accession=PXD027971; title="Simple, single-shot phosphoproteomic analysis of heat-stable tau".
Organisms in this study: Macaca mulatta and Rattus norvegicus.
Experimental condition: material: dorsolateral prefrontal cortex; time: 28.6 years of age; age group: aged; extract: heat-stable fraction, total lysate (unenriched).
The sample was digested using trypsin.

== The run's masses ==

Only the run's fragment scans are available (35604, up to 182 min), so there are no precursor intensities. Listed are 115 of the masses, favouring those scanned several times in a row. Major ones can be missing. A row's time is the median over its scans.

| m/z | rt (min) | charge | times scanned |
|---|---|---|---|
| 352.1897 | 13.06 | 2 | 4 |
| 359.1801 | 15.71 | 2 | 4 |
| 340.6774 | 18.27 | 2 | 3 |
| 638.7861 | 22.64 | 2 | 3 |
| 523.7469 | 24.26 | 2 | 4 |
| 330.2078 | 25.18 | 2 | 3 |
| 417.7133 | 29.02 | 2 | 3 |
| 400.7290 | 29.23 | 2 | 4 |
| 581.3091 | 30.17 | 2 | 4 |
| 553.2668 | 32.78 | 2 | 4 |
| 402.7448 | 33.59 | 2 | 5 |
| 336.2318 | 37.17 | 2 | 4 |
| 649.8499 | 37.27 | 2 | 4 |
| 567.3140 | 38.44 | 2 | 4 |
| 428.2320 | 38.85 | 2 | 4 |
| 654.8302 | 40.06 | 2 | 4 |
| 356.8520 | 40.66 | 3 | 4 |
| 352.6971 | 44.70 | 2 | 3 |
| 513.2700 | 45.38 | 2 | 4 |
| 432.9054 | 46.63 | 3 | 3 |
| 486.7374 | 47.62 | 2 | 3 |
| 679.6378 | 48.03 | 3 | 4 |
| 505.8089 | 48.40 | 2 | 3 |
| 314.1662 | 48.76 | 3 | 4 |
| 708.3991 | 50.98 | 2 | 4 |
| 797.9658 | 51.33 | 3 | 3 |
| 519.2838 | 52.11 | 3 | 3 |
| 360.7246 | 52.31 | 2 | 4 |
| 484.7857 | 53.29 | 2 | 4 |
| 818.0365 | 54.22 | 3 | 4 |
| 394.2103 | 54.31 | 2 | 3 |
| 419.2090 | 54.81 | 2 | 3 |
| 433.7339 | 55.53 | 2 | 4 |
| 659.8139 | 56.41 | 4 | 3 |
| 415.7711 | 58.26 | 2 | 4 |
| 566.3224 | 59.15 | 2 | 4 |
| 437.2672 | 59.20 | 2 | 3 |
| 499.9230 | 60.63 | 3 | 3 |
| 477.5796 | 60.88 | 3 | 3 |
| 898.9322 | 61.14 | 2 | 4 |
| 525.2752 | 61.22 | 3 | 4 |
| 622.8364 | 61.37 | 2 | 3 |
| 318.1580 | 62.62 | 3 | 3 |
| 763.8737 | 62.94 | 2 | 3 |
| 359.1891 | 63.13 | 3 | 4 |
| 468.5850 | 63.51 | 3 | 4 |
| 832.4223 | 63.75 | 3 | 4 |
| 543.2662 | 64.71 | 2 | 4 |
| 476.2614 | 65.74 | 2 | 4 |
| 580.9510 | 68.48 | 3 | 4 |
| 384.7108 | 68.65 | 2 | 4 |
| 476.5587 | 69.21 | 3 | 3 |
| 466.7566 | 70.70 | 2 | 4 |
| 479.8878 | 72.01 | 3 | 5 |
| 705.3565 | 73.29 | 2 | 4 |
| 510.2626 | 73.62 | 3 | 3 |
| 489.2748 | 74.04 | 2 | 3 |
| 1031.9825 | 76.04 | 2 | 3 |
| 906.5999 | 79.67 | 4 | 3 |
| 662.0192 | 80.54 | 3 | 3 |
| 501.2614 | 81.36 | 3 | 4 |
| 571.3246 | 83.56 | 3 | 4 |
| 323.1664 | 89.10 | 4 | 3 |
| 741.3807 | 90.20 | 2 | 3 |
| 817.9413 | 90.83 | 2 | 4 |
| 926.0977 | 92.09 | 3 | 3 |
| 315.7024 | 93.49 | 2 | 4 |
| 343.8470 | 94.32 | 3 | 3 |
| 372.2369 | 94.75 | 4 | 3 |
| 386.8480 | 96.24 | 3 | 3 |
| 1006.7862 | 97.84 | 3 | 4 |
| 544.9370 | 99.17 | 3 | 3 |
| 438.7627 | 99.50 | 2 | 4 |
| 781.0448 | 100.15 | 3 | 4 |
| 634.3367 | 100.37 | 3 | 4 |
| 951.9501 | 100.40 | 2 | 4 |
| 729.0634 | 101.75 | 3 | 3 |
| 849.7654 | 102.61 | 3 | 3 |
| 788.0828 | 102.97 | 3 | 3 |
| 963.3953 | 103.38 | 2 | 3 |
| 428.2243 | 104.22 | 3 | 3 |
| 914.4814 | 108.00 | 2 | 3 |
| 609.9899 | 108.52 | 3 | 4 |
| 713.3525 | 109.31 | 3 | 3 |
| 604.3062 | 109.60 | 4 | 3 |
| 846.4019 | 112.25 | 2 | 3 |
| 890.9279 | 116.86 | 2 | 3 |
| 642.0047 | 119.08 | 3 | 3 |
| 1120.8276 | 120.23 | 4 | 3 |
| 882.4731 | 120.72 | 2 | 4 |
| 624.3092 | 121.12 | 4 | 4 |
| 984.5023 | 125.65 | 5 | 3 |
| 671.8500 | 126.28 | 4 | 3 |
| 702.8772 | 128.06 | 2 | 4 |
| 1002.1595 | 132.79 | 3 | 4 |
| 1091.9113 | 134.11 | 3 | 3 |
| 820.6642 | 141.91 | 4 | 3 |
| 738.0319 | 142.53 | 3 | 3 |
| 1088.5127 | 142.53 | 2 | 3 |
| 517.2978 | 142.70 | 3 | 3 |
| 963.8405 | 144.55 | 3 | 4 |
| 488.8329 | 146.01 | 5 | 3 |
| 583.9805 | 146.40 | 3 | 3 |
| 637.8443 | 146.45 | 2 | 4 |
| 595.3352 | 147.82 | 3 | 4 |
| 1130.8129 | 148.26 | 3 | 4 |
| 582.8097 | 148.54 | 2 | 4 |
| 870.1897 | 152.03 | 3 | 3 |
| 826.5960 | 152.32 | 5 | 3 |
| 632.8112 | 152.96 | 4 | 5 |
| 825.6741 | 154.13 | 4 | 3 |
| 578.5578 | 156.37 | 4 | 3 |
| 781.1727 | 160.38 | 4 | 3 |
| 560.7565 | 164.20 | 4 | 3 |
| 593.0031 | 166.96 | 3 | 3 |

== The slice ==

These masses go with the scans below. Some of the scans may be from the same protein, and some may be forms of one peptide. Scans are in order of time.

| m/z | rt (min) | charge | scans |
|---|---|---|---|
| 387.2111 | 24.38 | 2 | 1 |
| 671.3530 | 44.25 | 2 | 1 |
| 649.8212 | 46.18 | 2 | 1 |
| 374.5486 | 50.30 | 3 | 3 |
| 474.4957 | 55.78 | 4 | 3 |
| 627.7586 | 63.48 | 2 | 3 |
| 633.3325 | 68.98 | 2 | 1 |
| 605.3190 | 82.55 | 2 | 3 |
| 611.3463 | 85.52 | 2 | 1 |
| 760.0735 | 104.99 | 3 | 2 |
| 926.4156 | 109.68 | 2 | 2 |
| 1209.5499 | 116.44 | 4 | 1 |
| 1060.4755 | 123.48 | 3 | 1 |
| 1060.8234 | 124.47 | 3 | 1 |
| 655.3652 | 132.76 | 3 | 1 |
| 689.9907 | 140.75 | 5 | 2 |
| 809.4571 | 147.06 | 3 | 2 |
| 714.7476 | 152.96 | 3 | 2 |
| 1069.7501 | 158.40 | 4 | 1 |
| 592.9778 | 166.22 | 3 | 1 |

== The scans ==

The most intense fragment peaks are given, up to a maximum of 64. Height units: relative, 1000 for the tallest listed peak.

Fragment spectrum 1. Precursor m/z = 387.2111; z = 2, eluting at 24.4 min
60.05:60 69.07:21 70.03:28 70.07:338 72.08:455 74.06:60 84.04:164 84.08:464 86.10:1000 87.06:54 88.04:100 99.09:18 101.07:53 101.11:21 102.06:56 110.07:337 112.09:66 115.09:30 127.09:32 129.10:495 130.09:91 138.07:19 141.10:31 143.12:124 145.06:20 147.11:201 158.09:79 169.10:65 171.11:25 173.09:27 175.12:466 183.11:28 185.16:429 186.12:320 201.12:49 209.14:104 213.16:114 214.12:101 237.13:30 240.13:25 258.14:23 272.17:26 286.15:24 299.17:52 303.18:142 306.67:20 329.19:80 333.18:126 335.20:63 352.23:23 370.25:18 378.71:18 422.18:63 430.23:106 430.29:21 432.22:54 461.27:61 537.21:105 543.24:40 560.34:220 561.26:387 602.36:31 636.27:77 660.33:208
ID: unidentified

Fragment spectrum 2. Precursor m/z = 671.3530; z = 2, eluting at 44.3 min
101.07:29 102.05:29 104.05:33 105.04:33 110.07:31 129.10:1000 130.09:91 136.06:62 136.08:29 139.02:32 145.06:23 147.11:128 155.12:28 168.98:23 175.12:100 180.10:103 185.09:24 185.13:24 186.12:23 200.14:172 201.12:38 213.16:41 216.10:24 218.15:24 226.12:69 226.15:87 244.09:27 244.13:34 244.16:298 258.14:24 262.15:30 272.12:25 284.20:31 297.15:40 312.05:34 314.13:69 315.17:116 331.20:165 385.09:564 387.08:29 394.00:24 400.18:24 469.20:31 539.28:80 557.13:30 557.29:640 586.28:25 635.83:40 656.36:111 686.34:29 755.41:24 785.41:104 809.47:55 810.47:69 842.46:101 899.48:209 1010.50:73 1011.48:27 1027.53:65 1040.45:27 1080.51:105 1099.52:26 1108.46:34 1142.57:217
ID: AKDQGSVVPESPK 99%
Protein: Microtubule associated protein 6 (MAP6, A0A5F8AFI8)
Ion assignments:
  129.10 y1-H2O
  557.29 y5
  244.16 y2
  1142.57 y11
  899.48 y9
  200.14 b2
  331.20 y3
  147.11 y1
  315.17 b3
  656.36 y6
  785.41 b8
  842.46 y8
  130.09 y1-NH3
  226.15 y2-H2O
  539.28 y5-H2O
  1010.50 y10-NH3
  314.13 internal PES
  1027.53 y10
  635.83 y12 2+
  297.15 b3-H2O
  244.13 internal KD
  102.05 imm E
  686.34 b7
  101.07 imm Q
  244.09 internal DQ
  216.10 internal DQ-CO
  185.09 internal SP
  145.06 internal GS

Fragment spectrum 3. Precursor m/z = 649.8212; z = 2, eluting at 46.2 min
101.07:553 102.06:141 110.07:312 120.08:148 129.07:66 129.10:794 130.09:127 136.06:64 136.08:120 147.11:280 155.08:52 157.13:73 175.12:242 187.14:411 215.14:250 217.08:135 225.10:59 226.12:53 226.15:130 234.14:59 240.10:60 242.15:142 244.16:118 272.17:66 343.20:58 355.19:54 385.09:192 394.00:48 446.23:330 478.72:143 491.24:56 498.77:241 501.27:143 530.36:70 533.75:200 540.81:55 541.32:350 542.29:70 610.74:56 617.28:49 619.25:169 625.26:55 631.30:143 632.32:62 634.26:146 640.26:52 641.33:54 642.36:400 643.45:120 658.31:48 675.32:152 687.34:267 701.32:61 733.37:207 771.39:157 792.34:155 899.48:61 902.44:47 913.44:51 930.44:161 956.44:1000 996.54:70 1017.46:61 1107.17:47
ID: TLQPGDGEASAPR 99%
Protein: Multiple epidermal growth factor-like domains protein 8 (MEGF8, A0A1D5Q5S1)
Ion assignments:
  956.44 b10
  101.07 imm Q
  187.14 a2
  687.34 y7
  215.14 b2
  175.12 y1
  533.75 y11-H2O 2+
  501.27 y5
  478.72 y10 2+
  102.06 imm E
  272.17 y2
  343.20 b3

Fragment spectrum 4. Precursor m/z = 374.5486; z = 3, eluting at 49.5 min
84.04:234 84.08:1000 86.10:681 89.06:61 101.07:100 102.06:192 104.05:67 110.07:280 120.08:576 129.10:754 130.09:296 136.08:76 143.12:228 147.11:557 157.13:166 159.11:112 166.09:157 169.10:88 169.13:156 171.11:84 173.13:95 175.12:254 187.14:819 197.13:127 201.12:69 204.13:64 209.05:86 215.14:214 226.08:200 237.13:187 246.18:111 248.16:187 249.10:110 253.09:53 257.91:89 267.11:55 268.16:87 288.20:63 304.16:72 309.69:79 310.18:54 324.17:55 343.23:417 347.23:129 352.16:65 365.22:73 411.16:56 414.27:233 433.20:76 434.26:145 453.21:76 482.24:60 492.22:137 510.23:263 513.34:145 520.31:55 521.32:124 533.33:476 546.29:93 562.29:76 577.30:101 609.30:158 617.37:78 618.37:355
ID: VHDSAVVAPVK 99%
Protein: Microtubule associated protein 6 (MAP6, A0A5F8AFI8)
Ion assignments:
  84.08 imm K-NH3
  129.10 y1-H2O
  147.11 y1
  343.23 y3
  130.09 y1-NH3
  110.07 imm H
  510.23 b5
  414.27 y4
  237.13 b2
  609.30 b6
  513.34 y5
  492.22 b5-H2O
  246.18 y2
  268.16 internal VAP
  352.16 b3
  411.16 internal HDSA
  324.17 a3

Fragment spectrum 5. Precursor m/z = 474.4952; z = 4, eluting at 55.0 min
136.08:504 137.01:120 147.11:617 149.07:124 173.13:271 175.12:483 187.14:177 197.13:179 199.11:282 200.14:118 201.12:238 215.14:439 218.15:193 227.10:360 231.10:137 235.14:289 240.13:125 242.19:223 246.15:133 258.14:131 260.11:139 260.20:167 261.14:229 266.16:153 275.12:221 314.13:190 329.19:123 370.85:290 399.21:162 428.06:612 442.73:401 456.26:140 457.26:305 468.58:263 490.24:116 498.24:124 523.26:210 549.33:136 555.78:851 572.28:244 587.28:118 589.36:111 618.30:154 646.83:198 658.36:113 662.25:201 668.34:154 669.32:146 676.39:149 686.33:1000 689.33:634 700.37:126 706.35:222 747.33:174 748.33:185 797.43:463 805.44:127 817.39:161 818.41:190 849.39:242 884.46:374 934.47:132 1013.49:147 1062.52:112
Relative to scan 2, the neutral mass is about 553.26 Da heavier. The peaks in common include scan 2's b2. Moved by the same mass: scan 2's y1 to 700.37 (y6 here), y2 to 797.43 (y7 here), y3 to 884.46 (y8 here).
ID: AKDQGSVVPESPKDQGPR 99%
Protein: Microtubule associated protein 6 (MAP6, A0A5F8AFI8)
Ion assignments:
  555.78 y10 2+
  175.12 y1
  797.43 y7
  442.73 y8 2+
  884.46 y8
  370.85 y10 3+
  572.28 y5
  314.13 internal PES
  399.21 y7 2+
  668.34 b7-H2O
  1013.49 y9
  669.32 b7-NH3
  700.37 y6
  498.24 y9-H2O 2+
  200.14 b2
  587.28 b6

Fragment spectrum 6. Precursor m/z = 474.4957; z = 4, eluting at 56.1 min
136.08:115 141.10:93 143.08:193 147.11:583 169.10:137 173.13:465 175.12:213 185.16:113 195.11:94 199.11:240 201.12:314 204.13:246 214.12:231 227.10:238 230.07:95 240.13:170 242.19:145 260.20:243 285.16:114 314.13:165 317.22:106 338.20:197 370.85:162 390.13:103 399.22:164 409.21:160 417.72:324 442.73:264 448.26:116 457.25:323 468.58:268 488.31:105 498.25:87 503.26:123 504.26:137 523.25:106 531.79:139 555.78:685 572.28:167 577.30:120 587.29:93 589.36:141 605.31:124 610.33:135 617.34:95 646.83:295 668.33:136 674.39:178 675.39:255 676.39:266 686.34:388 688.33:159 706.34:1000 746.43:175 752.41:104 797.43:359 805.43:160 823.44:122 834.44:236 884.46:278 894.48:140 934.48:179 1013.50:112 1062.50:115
Same precursor as scan 5. Recurring here: scan 5's y5, y7, y7 2+, y8, y8 2+, y9, y10 2+ and y10 3+.
ID: AKDQGSVVPESPKDQGPR 99%
Protein: Microtubule associated protein 6 (MAP6, A0A5F8AFI8)
Ion assignments:
  555.78 y10 2+
  686.34 b7
  797.43 y7
  457.25 y4
  884.46 y8
  442.73 y8 2+
  175.12 y1
  572.28 y5
  314.13 internal PES
  399.22 y7 2+
  370.85 y10 3+
  668.33 b7-H2O
  605.31 y11 2+
  1013.50 y9
  498.25 y9-H2O 2+

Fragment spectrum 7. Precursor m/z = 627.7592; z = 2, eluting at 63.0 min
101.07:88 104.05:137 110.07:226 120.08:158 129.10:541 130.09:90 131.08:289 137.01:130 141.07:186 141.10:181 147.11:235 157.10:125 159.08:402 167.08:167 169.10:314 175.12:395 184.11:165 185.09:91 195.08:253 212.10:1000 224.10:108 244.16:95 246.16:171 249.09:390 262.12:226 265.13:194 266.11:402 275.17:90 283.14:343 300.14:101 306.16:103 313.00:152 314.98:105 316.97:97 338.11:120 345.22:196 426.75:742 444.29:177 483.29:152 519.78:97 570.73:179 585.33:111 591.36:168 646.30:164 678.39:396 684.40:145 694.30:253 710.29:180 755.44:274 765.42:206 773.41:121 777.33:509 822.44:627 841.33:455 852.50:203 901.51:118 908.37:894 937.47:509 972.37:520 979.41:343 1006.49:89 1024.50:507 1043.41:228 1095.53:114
ID: NPAMMQEM[+15.9949]MR 45%; alternatively NPAMM[+15.9949]QEMMR 45%; alternatively NPAMMQEMM[+15.9949]R 5%
These differ only in where the modification sits.
Protein: Ubiquilin 1 (UBQLN1, G7NGE8)
Ion assignments, assuming the first:
  212.10 b2
  908.37 y7-CH4SO
  972.37 y7
  777.33 y6-CH4SO
  841.33 y6
  266.11 b3-NH3
  175.12 y1
  979.41 y8-CH4SO
  283.14 b3
  195.08 b2-NH3
  1043.41 y8
  265.13 b3-H2O
  710.29 y5
  570.73 y9 2+
  184.11 a2
  646.30 y5-CH4SO
  104.05 imm M
  306.16 y2
  300.14 internal PAM
  101.07 imm Q

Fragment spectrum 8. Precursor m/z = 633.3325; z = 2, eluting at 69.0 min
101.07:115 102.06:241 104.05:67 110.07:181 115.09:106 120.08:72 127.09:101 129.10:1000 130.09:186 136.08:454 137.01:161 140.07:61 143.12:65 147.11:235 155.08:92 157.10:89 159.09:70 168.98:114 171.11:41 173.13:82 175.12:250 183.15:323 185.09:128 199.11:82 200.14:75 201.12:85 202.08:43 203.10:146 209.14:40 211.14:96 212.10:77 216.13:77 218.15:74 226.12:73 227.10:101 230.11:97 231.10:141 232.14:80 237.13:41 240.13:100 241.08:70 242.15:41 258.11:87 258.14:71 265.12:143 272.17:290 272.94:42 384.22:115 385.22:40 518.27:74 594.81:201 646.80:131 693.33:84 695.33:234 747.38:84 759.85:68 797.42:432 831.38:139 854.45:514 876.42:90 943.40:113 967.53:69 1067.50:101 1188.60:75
ID: SGGPIGPGSGPNLR 90%
Protein: DERPC proline and glycine rich nuclear protein (DERPC, F7GLN6)
Ion assignments:
  854.45 y9
  797.42 y8
  175.12 y1
  967.53 y10
  202.08 b3
  385.22 y3-NH3

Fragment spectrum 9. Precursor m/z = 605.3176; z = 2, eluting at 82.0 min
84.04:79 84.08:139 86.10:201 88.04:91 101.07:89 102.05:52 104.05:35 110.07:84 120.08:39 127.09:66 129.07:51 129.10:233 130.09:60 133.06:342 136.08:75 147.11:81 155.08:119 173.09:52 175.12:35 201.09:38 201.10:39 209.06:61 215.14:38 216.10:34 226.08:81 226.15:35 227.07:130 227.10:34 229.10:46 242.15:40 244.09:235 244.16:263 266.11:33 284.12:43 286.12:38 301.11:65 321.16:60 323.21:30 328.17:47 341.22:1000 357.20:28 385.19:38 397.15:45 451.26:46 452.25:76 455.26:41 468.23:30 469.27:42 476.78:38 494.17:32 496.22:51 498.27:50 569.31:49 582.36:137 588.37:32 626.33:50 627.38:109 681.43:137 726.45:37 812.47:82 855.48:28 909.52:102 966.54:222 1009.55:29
ID: DQGPMVLQPPK 99%
Protein: Microtubule associated protein 6 (MAP6, A0A5F8AFI8)
Ion assignments:
  341.22 y3
  244.16 y2
  244.09 b2
  129.10 y1-H2O
  966.54 y9
  86.10 imm L/I
  84.08 imm K-NH3
  582.36 y5
  681.43 y6
  227.07 b2-NH3
  155.08 internal GP
  909.52 y8
  88.04 a1
  101.07 imm Q
  812.47 y7
  226.08 b2-H2O
  147.11 y1
  84.04 imm Q-NH3
  452.25 y4-NH3
  127.09 internal GP-CO
  301.11 b3
  130.09 y1-NH3
  569.31 internal PMVLQ
  328.17 internal PMV
  229.10 internal PM
  451.26 y4-H2O
  469.27 y4
  455.26 y8 2+
  242.15 internal LQ
  201.10 internal PM-CO
  286.12 internal GPM
  385.19 internal GPMV
  226.15 y2-H2O
  104.05 imm M
  216.10 a2
  323.21 y3-H2O

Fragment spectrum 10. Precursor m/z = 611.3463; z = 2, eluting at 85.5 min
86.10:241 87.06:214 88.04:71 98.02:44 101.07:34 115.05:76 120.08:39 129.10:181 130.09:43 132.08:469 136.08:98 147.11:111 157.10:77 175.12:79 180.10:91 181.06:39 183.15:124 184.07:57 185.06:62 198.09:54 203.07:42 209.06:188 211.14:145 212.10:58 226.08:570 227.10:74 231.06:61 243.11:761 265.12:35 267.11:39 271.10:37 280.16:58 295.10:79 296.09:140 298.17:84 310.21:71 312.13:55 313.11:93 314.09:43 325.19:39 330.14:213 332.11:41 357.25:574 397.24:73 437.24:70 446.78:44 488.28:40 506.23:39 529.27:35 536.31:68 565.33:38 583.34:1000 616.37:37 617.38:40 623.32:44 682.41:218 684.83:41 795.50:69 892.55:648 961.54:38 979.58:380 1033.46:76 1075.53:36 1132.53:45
ID: NQSPIVPEPLK 99%
Protein: Microtubule associated protein 6 (MAP6, A0A5F8AFI8)
Ion assignments:
  583.34 y5
  243.11 b2
  892.55 y8
  357.25 y3
  226.08 b2-NH3
  979.58 y9
  86.10 imm L/I
  682.41 y6
  87.06 a1
  330.14 b3
  129.10 y1-H2O
  211.14 internal PI
  183.15 internal PI-CO
  147.11 y1
  313.11 b3-NH3
  298.17 internal SPI
  227.10 internal PE
  397.24 internal SPIV
  310.21 internal PIV
  437.24 internal PEPL
  795.50 y7
  536.31 internal PIVPE
  280.16 internal SPI-H2O
  312.13 b3-H2O
  446.78 y8 2+
  130.09 y1-NH3
  565.33 y5-H2O
  101.07 imm Q

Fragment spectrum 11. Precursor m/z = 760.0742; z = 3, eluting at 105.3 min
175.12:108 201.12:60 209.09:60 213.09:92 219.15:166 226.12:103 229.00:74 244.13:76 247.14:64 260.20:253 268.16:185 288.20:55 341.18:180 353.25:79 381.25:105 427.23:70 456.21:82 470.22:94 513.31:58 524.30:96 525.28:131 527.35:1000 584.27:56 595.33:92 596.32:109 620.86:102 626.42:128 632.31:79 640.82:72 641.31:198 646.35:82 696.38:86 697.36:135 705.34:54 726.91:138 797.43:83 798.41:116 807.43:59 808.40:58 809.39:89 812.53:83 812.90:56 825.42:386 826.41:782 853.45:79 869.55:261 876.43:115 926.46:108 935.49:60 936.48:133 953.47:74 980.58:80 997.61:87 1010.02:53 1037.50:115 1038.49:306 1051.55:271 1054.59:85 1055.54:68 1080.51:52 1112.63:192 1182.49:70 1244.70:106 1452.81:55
ID: N[+0.9840]RGPVATEPDKDQGSVVPGLLK 90%
Protein: Microtubule associated protein 6 (MAP6, A0A5F8AFI8)
Ion assignments:
  527.35 y5
  826.41 b8
  1038.49 b10
  869.55 y9
  260.20 y2
  641.31 b12 2+
  1112.63 y11
  268.16 internal PVA
  341.18 internal PDK
  726.91 y14 2+
  697.36 b7
  525.28 b5
  626.42 y6
  798.41 a8
  876.43 b17 2+
  596.32 b6
  381.25 internal PGLL
  620.86 y12 2+
  470.22 internal EPDK
  213.09 internal PD
  809.39 b8-NH3
  997.61 y10
  812.53 y8
  456.21 internal PDKD
  980.58 y10-NH3
  632.31 b12-H2O 2+
  244.13 internal DK
  953.47 b19 2+
  808.40 b8-H2O
  584.27 internal PDKDQ
  1452.81 y14
  705.34 b13 2+
  1010.02 b20 2+

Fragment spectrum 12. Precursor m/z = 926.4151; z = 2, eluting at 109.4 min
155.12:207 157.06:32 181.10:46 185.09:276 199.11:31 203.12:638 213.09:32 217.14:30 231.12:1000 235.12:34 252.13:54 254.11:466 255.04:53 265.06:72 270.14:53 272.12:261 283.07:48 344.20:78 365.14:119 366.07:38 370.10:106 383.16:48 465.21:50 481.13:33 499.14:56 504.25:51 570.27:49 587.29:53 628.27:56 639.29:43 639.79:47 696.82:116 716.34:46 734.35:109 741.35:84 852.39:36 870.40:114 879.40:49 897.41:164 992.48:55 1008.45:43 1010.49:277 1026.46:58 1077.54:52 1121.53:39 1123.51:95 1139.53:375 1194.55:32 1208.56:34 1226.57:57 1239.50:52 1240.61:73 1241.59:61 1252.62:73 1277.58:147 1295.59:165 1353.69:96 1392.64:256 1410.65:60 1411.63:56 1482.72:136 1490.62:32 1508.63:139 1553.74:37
ID: VMIPTAPHTEYIESS[+79.9663]P 99%
Protein: Microtubule associated protein 6 (MAP6, A0A5F8AFI8)
Ion assignments:
  231.12 b2
  203.12 a2
  185.09 y2-H3PO4
  272.12 y3-H3PO4
  1508.63 y13
  1482.72 b13
  370.10 y3
  1353.69 b12
  741.35 internal PHTEYI
  344.20 b3
  265.06 y2-H2O
  1410.65 y13-H3PO4
  499.14 y4
  628.27 internal PHTEY
  252.13 internal PTA-H2O
  255.04 internal SS[+79.9663]
  270.14 internal PTA
  1239.50 y10
  1077.54 b10
  504.25 internal PTAPH
  465.21 internal PHTE
  283.07 y2
  181.10 internal PT-H2O
  235.12 internal PH
  481.13 y4-H2O
  1490.62 y13-H2O
  199.11 internal PT

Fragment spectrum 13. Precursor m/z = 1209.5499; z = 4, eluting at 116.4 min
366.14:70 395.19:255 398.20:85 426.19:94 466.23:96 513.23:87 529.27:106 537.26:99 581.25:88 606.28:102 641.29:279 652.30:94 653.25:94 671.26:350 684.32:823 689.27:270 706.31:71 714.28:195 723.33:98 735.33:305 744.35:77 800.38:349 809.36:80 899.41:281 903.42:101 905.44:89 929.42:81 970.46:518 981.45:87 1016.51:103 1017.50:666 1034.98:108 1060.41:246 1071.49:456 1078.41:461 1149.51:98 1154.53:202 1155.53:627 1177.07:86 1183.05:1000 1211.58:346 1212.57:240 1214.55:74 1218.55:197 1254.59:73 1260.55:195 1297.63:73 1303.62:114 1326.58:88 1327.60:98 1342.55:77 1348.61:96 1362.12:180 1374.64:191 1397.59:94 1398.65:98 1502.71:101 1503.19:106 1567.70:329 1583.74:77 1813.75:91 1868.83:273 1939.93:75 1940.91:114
ID: unassigned

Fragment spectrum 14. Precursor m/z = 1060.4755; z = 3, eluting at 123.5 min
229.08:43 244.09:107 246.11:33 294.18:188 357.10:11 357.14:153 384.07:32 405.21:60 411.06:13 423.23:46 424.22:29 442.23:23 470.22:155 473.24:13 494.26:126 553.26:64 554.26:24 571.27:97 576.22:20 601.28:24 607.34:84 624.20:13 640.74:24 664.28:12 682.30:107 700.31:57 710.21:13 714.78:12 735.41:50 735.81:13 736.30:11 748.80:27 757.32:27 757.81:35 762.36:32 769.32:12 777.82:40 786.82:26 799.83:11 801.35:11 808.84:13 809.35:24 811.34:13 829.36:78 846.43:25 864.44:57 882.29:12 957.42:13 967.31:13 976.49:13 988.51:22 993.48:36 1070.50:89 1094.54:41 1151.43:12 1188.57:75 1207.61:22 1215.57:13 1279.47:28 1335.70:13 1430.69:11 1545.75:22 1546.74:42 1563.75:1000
ID: SMMQSLSQNPDLAAQM[+15.9949]QNPDTLSAMSNPR 25%; alternatively SMM[+15.9949]QSLSQNPDLAAQMQNPDTLSAMSNPR 20%; alternatively SM[+15.9949]MQSLSQNPDLAAQMQNPDTLSAMSNPR 15%
These differ only in where the modification sits.
Protein: a variant or close relative of Ubiquilin 1 (UBQLN1, G7NGE8), if the peptide is right
Ion assignments, assuming the first:
  1188.57 y11
  762.36 y7
  473.24 y4
  976.49 y9
  1430.69 y13

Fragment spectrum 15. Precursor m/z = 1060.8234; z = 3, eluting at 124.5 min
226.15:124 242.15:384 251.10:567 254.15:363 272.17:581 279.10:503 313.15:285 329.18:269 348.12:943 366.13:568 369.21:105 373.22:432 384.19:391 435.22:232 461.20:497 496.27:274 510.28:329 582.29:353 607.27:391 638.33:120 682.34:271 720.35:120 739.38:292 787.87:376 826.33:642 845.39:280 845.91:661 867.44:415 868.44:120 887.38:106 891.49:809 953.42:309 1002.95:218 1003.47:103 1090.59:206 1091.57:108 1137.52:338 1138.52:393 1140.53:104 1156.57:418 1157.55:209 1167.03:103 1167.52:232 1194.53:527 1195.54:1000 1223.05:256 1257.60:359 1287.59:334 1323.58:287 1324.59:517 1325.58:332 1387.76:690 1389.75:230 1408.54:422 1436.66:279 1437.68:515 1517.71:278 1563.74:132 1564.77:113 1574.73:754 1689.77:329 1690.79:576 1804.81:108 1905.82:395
ID: DYSLQIQNVDVTDDGPYTCSVQTQHTPR 99%
Protein: Neuronal growth regulator 1 (EGK_00881, A0A8J8XL07)
Ion assignments:
  348.12 b3-H2O
  1574.73 y14
  272.17 y2
  366.13 b3
  251.10 a2
  279.10 b2
  461.20 b4-H2O
  373.22 y3
  1156.57 y10
  867.44 y7
  1905.82 y17
  1138.52 y10-H2O
  607.27 b5
  242.15 internal LQ
  787.87 y14 2+
  1257.60 y11
  1287.59 y23 2+
  1689.77 y15
  510.28 y4
  953.42 y17 2+
  739.38 y6
  845.39 y15 2+
  1517.71 y13
  329.18 internal SLQ
  1167.52 y21 2+ iso1
  1002.95 y18 2+
  638.33 y5
  720.35 b6
  1804.81 y16
  1167.03 y21 2+

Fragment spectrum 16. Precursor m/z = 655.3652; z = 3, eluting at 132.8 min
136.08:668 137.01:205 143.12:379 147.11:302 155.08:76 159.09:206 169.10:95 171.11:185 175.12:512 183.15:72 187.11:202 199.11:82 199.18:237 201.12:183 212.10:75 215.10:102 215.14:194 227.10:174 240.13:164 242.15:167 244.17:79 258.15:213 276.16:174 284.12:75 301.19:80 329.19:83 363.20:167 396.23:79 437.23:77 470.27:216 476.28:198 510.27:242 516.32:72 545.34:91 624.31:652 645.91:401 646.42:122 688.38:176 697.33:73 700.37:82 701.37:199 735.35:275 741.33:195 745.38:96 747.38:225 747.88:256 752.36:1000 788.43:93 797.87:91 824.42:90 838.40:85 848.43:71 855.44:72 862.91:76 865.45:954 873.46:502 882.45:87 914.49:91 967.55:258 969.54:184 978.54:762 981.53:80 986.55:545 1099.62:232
ID: KLFNGQQGIIIQNFSTR 99%
Protein: Neuronal growth regulator 1 (EGK_00881, A0A8J8XL07)
Ion assignments:
  752.36 y6
  865.45 y7
  978.54 y8
  624.31 y5
  986.55 b9
  175.12 y1
  873.46 b8
  143.12 internal GI-CO
  735.35 y6-NH3
  510.27 y4
  1099.62 b10
  171.11 internal GI
  688.38 b6
  363.20 y3
  242.15 internal IQ
  788.43 y14 2+
  437.23 b8 2+
  855.44 b8-H2O
  848.43 y7-NH3

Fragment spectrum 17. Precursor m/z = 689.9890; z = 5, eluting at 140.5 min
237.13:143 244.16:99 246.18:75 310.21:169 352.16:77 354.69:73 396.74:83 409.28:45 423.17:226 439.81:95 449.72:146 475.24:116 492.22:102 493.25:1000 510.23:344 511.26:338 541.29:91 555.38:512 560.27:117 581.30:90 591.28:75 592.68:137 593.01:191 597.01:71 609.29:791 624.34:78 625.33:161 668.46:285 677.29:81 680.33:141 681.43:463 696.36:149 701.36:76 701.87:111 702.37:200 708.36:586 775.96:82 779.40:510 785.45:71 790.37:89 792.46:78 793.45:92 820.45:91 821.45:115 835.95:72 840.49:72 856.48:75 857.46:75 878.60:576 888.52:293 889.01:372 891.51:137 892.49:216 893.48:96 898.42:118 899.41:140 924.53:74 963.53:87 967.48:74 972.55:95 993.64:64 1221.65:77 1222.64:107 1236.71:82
Relative to scan 4, this peptide measures about 2324.28 Da heavier. The peaks in common include scan 4's b2, b3, b5, b6 and y2.
ID: VHDSAVVAPVKNQGPVAPESVKN[+0.9840]QDPILPVLVK 70%; alternatively VHDSAVVAPVKNQGPVAPESVKNQ[+0.9840]DPILPVLVK 25%
These differ only in where the modification sits.
Protein: Microtubule associated protein 6 (MAP6, A0A5F8AFI8)
Ion assignments, assuming the first:
  609.29 b6
  708.36 b7
  878.60 y8
  555.38 y5
  779.40 b8
  889.01 y16 2+
  510.23 b5
  668.46 y6
  593.01 y16 3+
  310.21 internal LPV
  237.13 b2
  701.87 b14 2+
  492.22 b5-H2O
  439.81 y8 2+
  581.30 a6
  775.96 y14 2+
  1236.71 y11
  624.34 internal PVKNQG
  352.16 b3
  591.28 b6-H2O
  246.18 y2
  924.53 y17 2+
  354.69 b7 2+
  840.49 y15 2+
  993.64 y9
  409.28 internal PVLV

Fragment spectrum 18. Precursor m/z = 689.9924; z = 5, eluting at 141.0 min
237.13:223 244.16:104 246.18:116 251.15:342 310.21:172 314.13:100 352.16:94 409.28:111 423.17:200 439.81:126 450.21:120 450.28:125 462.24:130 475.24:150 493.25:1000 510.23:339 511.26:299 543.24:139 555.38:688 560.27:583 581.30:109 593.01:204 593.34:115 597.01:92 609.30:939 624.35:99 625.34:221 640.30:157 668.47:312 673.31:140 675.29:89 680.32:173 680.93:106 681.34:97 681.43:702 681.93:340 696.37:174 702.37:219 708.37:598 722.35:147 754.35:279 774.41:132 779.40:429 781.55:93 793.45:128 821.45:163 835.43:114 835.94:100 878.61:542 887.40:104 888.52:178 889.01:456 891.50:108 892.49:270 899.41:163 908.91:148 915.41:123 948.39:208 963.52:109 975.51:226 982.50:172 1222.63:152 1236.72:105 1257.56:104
ID: VHDSAVVAPVKN[+0.9840]QGPVAPESVKNQDPILPVLVK 35%; alternatively VHDSAVVAPVKNQGPVAPESVKN[+0.9840]QDPILPVLVK 25%; alternatively VHDSAVVAPVKNQGPVAPESVKNQDPILPVLVK isolated at M+1 15%; alternatively VHDSAVVAPVKNQ[+0.9840]GPVAPESVKNQDPILPVLVK 10%
A deamidated peptide is hard to tell from a heavier isotope of the unmodified one.
Protein: Microtubule associated protein 6 (MAP6, A0A5F8AFI8)
Ion assignments, assuming the first:
  609.30 b6
  555.38 y5
  708.37 b7
  878.61 y8
  779.40 b8
  510.23 b5
  668.47 y6
  237.13 b2
  702.37 b14 2+
  888.52 y16 2+
  310.21 internal LPV
  439.81 y8 2+
  246.18 y2
  409.28 internal PVLV
  581.30 a6
  835.94 b17 2+
  314.13 internal PES
  352.16 b3
  781.55 y7

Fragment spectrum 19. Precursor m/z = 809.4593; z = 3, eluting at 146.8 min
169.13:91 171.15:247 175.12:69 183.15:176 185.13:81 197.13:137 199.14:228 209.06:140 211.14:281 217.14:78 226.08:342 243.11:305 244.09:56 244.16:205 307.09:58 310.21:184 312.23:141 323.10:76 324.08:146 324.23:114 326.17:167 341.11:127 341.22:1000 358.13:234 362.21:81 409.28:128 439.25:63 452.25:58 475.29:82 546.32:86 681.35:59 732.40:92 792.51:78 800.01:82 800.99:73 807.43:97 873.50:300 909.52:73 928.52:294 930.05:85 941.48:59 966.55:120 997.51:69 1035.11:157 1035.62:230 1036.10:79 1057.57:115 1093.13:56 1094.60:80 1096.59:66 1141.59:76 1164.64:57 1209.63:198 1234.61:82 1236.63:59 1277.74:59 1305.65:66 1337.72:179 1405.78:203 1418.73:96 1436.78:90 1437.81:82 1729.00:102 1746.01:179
Relative to scan 9, this peptide measures about 1216.74 Da heavier. Shared peaks include that scan's y2, y3, y8 and y9.
ID: NQDPILPVLVKDQGPMVLQPPK 90%
Protein: Microtubule associated protein 6 (MAP6, A0A5F8AFI8)
Ion assignments:
  341.22 y3
  226.08 b2-NH3
  243.11 b2
  873.50 y16 2+
  211.14 internal PI
  358.13 b3
  1035.62 y19 2+ iso1
  244.16 y2
  1209.63 y11
  310.21 internal LPV
  1746.01 y16
  1337.72 y12
  183.15 internal PI-CO
  326.17 internal DPI
  1035.11 y19 2+
  312.23 internal VLV
  197.13 internal PV
  409.28 internal PVLV
  341.11 b3-NH3
  966.55 y9
  324.23 internal PIL
  169.13 internal PV-CO
  1436.78 y13
  930.05 y17 2+
  1094.60 y10
  909.52 y8
  439.25 internal DPIL
  681.35 b6
  452.25 y4-NH3
  244.09 internal QD

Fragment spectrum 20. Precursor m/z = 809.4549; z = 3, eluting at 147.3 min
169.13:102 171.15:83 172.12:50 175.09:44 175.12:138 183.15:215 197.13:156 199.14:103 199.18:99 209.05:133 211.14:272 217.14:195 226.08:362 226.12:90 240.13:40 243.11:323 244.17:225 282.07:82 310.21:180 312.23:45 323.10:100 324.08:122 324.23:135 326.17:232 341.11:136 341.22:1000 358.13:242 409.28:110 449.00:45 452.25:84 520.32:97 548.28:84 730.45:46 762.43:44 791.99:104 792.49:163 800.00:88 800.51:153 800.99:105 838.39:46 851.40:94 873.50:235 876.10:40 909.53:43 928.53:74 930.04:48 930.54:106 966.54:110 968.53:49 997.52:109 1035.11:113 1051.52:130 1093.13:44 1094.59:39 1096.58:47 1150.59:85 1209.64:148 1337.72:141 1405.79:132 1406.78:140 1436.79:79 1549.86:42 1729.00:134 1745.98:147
Same precursor as scan 19. Recurring here: that scan's y10, y11, y12, y13, y16, y16 2+, y17 2+ and y19 2+.
ID: NQDPILPVLVKDQGPMVLQPPK 99%
Protein: Microtubule associated protein 6 (MAP6, A0A5F8AFI8)
Ion assignments:
  341.22 y3
  226.08 b2-NH3
  243.11 b2
  211.14 internal PI
  358.13 b3
  873.50 y16 2+
  326.17 internal DPI
  244.17 y2
  183.15 internal PI-CO
  310.21 internal LPV
  197.13 internal PV
  1209.64 y11
  1745.98 y16
  1337.72 y12
  341.11 b3-NH3
  324.23 internal PIL
  1035.11 y19 2+
  966.54 y9
  409.28 internal PVLV
  930.54 y17 2+ iso1
  169.13 internal PV-CO
  226.12 internal QP
  452.25 y4-NH3
  1436.79 y13
  930.04 y17 2+
  312.23 internal VLV
  909.53 y8
  1549.86 y14
  1094.59 y10

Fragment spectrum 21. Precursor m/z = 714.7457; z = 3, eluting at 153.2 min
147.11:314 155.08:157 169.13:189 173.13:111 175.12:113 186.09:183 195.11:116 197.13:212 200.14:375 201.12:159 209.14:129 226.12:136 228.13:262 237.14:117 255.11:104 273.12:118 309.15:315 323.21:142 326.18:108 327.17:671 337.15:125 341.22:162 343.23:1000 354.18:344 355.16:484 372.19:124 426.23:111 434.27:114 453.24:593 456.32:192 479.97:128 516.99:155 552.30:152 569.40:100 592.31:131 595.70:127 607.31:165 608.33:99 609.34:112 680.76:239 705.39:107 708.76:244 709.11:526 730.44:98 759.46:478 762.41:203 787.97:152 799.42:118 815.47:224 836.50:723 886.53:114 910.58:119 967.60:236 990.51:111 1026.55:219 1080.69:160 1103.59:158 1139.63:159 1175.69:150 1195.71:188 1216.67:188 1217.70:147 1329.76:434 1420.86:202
ID: QGSVVPGPPKDLGPMILLPVK 90%
Protein: Microtubule associated protein 6 (MAP6, A0A5F8AFI8)
Ion assignments:
  343.23 y3
  836.50 y16 2+
  453.24 b5-H2O
  355.16 b4-NH3
  759.46 y14 2+
  354.18 b4-H2O
  147.11 y1
  967.60 y9
  197.13 internal VP
  1420.86 y13
  456.32 y4
  169.13 internal VP-CO
  1195.71 y11
  186.09 b2
  1080.69 y10
  155.08 internal PG
  787.97 y15 2+
  323.21 internal PPK
  592.31 internal PGPPKD
  372.19 b4
  910.58 y8
  273.12 b3
  195.11 internal PP
  255.11 b3-H2O
  569.40 y5
  608.33 b13-NH3 2+

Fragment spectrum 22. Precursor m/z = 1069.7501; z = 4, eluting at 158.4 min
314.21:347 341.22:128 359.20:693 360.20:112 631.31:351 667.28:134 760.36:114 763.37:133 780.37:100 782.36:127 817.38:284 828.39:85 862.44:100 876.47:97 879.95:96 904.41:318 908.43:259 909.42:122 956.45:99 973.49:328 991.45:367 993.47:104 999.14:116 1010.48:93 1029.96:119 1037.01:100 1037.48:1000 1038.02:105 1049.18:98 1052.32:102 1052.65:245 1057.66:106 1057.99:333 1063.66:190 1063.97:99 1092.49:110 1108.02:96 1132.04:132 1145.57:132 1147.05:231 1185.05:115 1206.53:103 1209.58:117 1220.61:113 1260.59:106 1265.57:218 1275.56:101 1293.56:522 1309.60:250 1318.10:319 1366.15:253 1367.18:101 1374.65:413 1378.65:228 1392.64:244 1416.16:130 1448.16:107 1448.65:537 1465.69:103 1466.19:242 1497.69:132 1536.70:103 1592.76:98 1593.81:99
ID: RMYTDIQEPMLSAAQEQFGGNPFASLVSNTSSGEGSQPSR isolated at M+1 80%
Protein: Ubiquilin 1 (UBQLN1, G7NGE8), if the peptide is right
Ion assignments:
  1037.48 b8
  359.20 y3
  1448.65 b12-NH3
  1293.56 y13
  991.45 y10
  631.31 y6
  904.41 y9
  817.38 y8
  908.43 b7
  1392.64 y14
  1378.65 b11
  1265.57 b10
  667.28 b5
  760.36 y7
  1092.49 y11
  1206.53 y12
  1536.70 b13
  1465.69 b12
  1275.56 y13-H2O
  780.37 b6
  1592.76 y16

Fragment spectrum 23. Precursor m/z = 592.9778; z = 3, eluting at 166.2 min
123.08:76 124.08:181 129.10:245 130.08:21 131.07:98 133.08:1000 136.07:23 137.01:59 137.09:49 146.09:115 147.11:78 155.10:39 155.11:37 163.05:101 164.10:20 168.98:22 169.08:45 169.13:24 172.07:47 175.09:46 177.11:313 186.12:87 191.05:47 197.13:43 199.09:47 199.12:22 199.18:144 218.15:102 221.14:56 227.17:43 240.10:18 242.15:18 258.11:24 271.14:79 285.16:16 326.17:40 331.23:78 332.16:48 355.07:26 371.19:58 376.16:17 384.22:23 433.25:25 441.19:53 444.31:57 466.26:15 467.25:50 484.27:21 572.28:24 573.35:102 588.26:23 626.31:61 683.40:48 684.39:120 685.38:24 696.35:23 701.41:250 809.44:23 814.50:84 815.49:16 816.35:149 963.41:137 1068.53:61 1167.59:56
ID: SCGKPVEDFIQELLAK 99%
Protein: Protein phosphatase 1 regulatory subunit 14 (PPP1R14A, F6XFX8)
Ion assignments:
  701.41 y6
  129.10 y1-H2O
  816.35 b8
  963.41 b9
  684.39 y6-NH3
  218.15 y2
  573.35 y5
  163.05 a2
  814.50 y7
  147.11 y1
  331.23 y3
  371.19 internal IQE
  444.31 y4
  441.19 internal PVED
  683.40 y6-H2O
  191.05 b2
  326.17 internal PVE
  572.28 b6
  588.26 internal PVEDF
  484.27 internal IQEL
  130.08 y1-NH3
  376.16 b4

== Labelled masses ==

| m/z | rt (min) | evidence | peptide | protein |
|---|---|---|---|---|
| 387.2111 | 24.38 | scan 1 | unknown | - |
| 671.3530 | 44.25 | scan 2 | AKDQGSVVPESPK | MAP6 |
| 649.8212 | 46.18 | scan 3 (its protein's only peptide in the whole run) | TLQPGDGEASAPR | MEGF8 (rests on one peptide) |
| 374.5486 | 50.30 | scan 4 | VHDSAVVAPVK | MAP6 |
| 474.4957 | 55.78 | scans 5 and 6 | AKDQGSVVPESPKDQGPR | MAP6 |
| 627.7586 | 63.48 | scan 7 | NPAMMQEM[+15.9949]MR (site uncertain) | UBQLN1 |
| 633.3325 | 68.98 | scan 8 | SGGPIGPGSGPNLR | DERPC |
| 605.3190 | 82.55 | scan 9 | DQGPMVLQPPK | MAP6 |
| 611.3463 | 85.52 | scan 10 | NQSPIVPEPLK | MAP6 |
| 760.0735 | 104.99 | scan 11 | N[+0.9840]RGPVATEPDKDQGSVVPGLLK | MAP6 |
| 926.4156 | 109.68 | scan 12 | VMIPTAPHTEYIESS[+79.9663]P | MAP6 |
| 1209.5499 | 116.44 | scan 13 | unknown | - |
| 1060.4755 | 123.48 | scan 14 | SMMQSLSQNPDLAAQM[+15.9949]QNPDTLSAMSNPR (only a guess) | a variant or close relative of UBQLN1, if the peptide is right |
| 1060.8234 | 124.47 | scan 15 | DYSLQIQNVDVTDDGPYTCSVQTQHTPR | Neuronal growth regulator 1 (A0A8J8XL07) |
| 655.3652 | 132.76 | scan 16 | KLFNGQQGIIIQNFSTR | Neuronal growth regulator 1 (A0A8J8XL07) |
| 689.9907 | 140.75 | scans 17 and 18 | VHDSAVVAPVKNQGPVAPESVKN[+0.9840]QDPILPVLVK (site uncertain) | MAP6 |
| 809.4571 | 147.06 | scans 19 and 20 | NQDPILPVLVKDQGPMVLQPPK | MAP6 |
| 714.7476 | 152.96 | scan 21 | QGSVVPGPPKDLGPMILLPVK | MAP6 |
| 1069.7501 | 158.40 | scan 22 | RMYTDIQEPMLSAAQEQFGGNPFASLVSNTSSGEGSQPSR isolated at M+1 (uncertain) | UBQLN1, if the peptide is right |
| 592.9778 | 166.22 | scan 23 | SCGKPVEDFIQELLAK | PPP1R14A |

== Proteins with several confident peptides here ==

- Scans 2, 4, 5, 6, 9, 10, 11, 12, 17, 18, 19, 20 and 21: 10 peptides of Microtubule associated protein 6 (MAP6, A0A5F8AFI8). These scans cover residues 452-473, 486-506, 549-566, 672-726 and 777-792 of its 792 residues.
- Scans 15 and 16: 2 peptides of Neuronal growth regulator 1 (EGK_00881, A0A8J8XL07). These scans cover residues 100-127 and 263-279 of its 354 residues.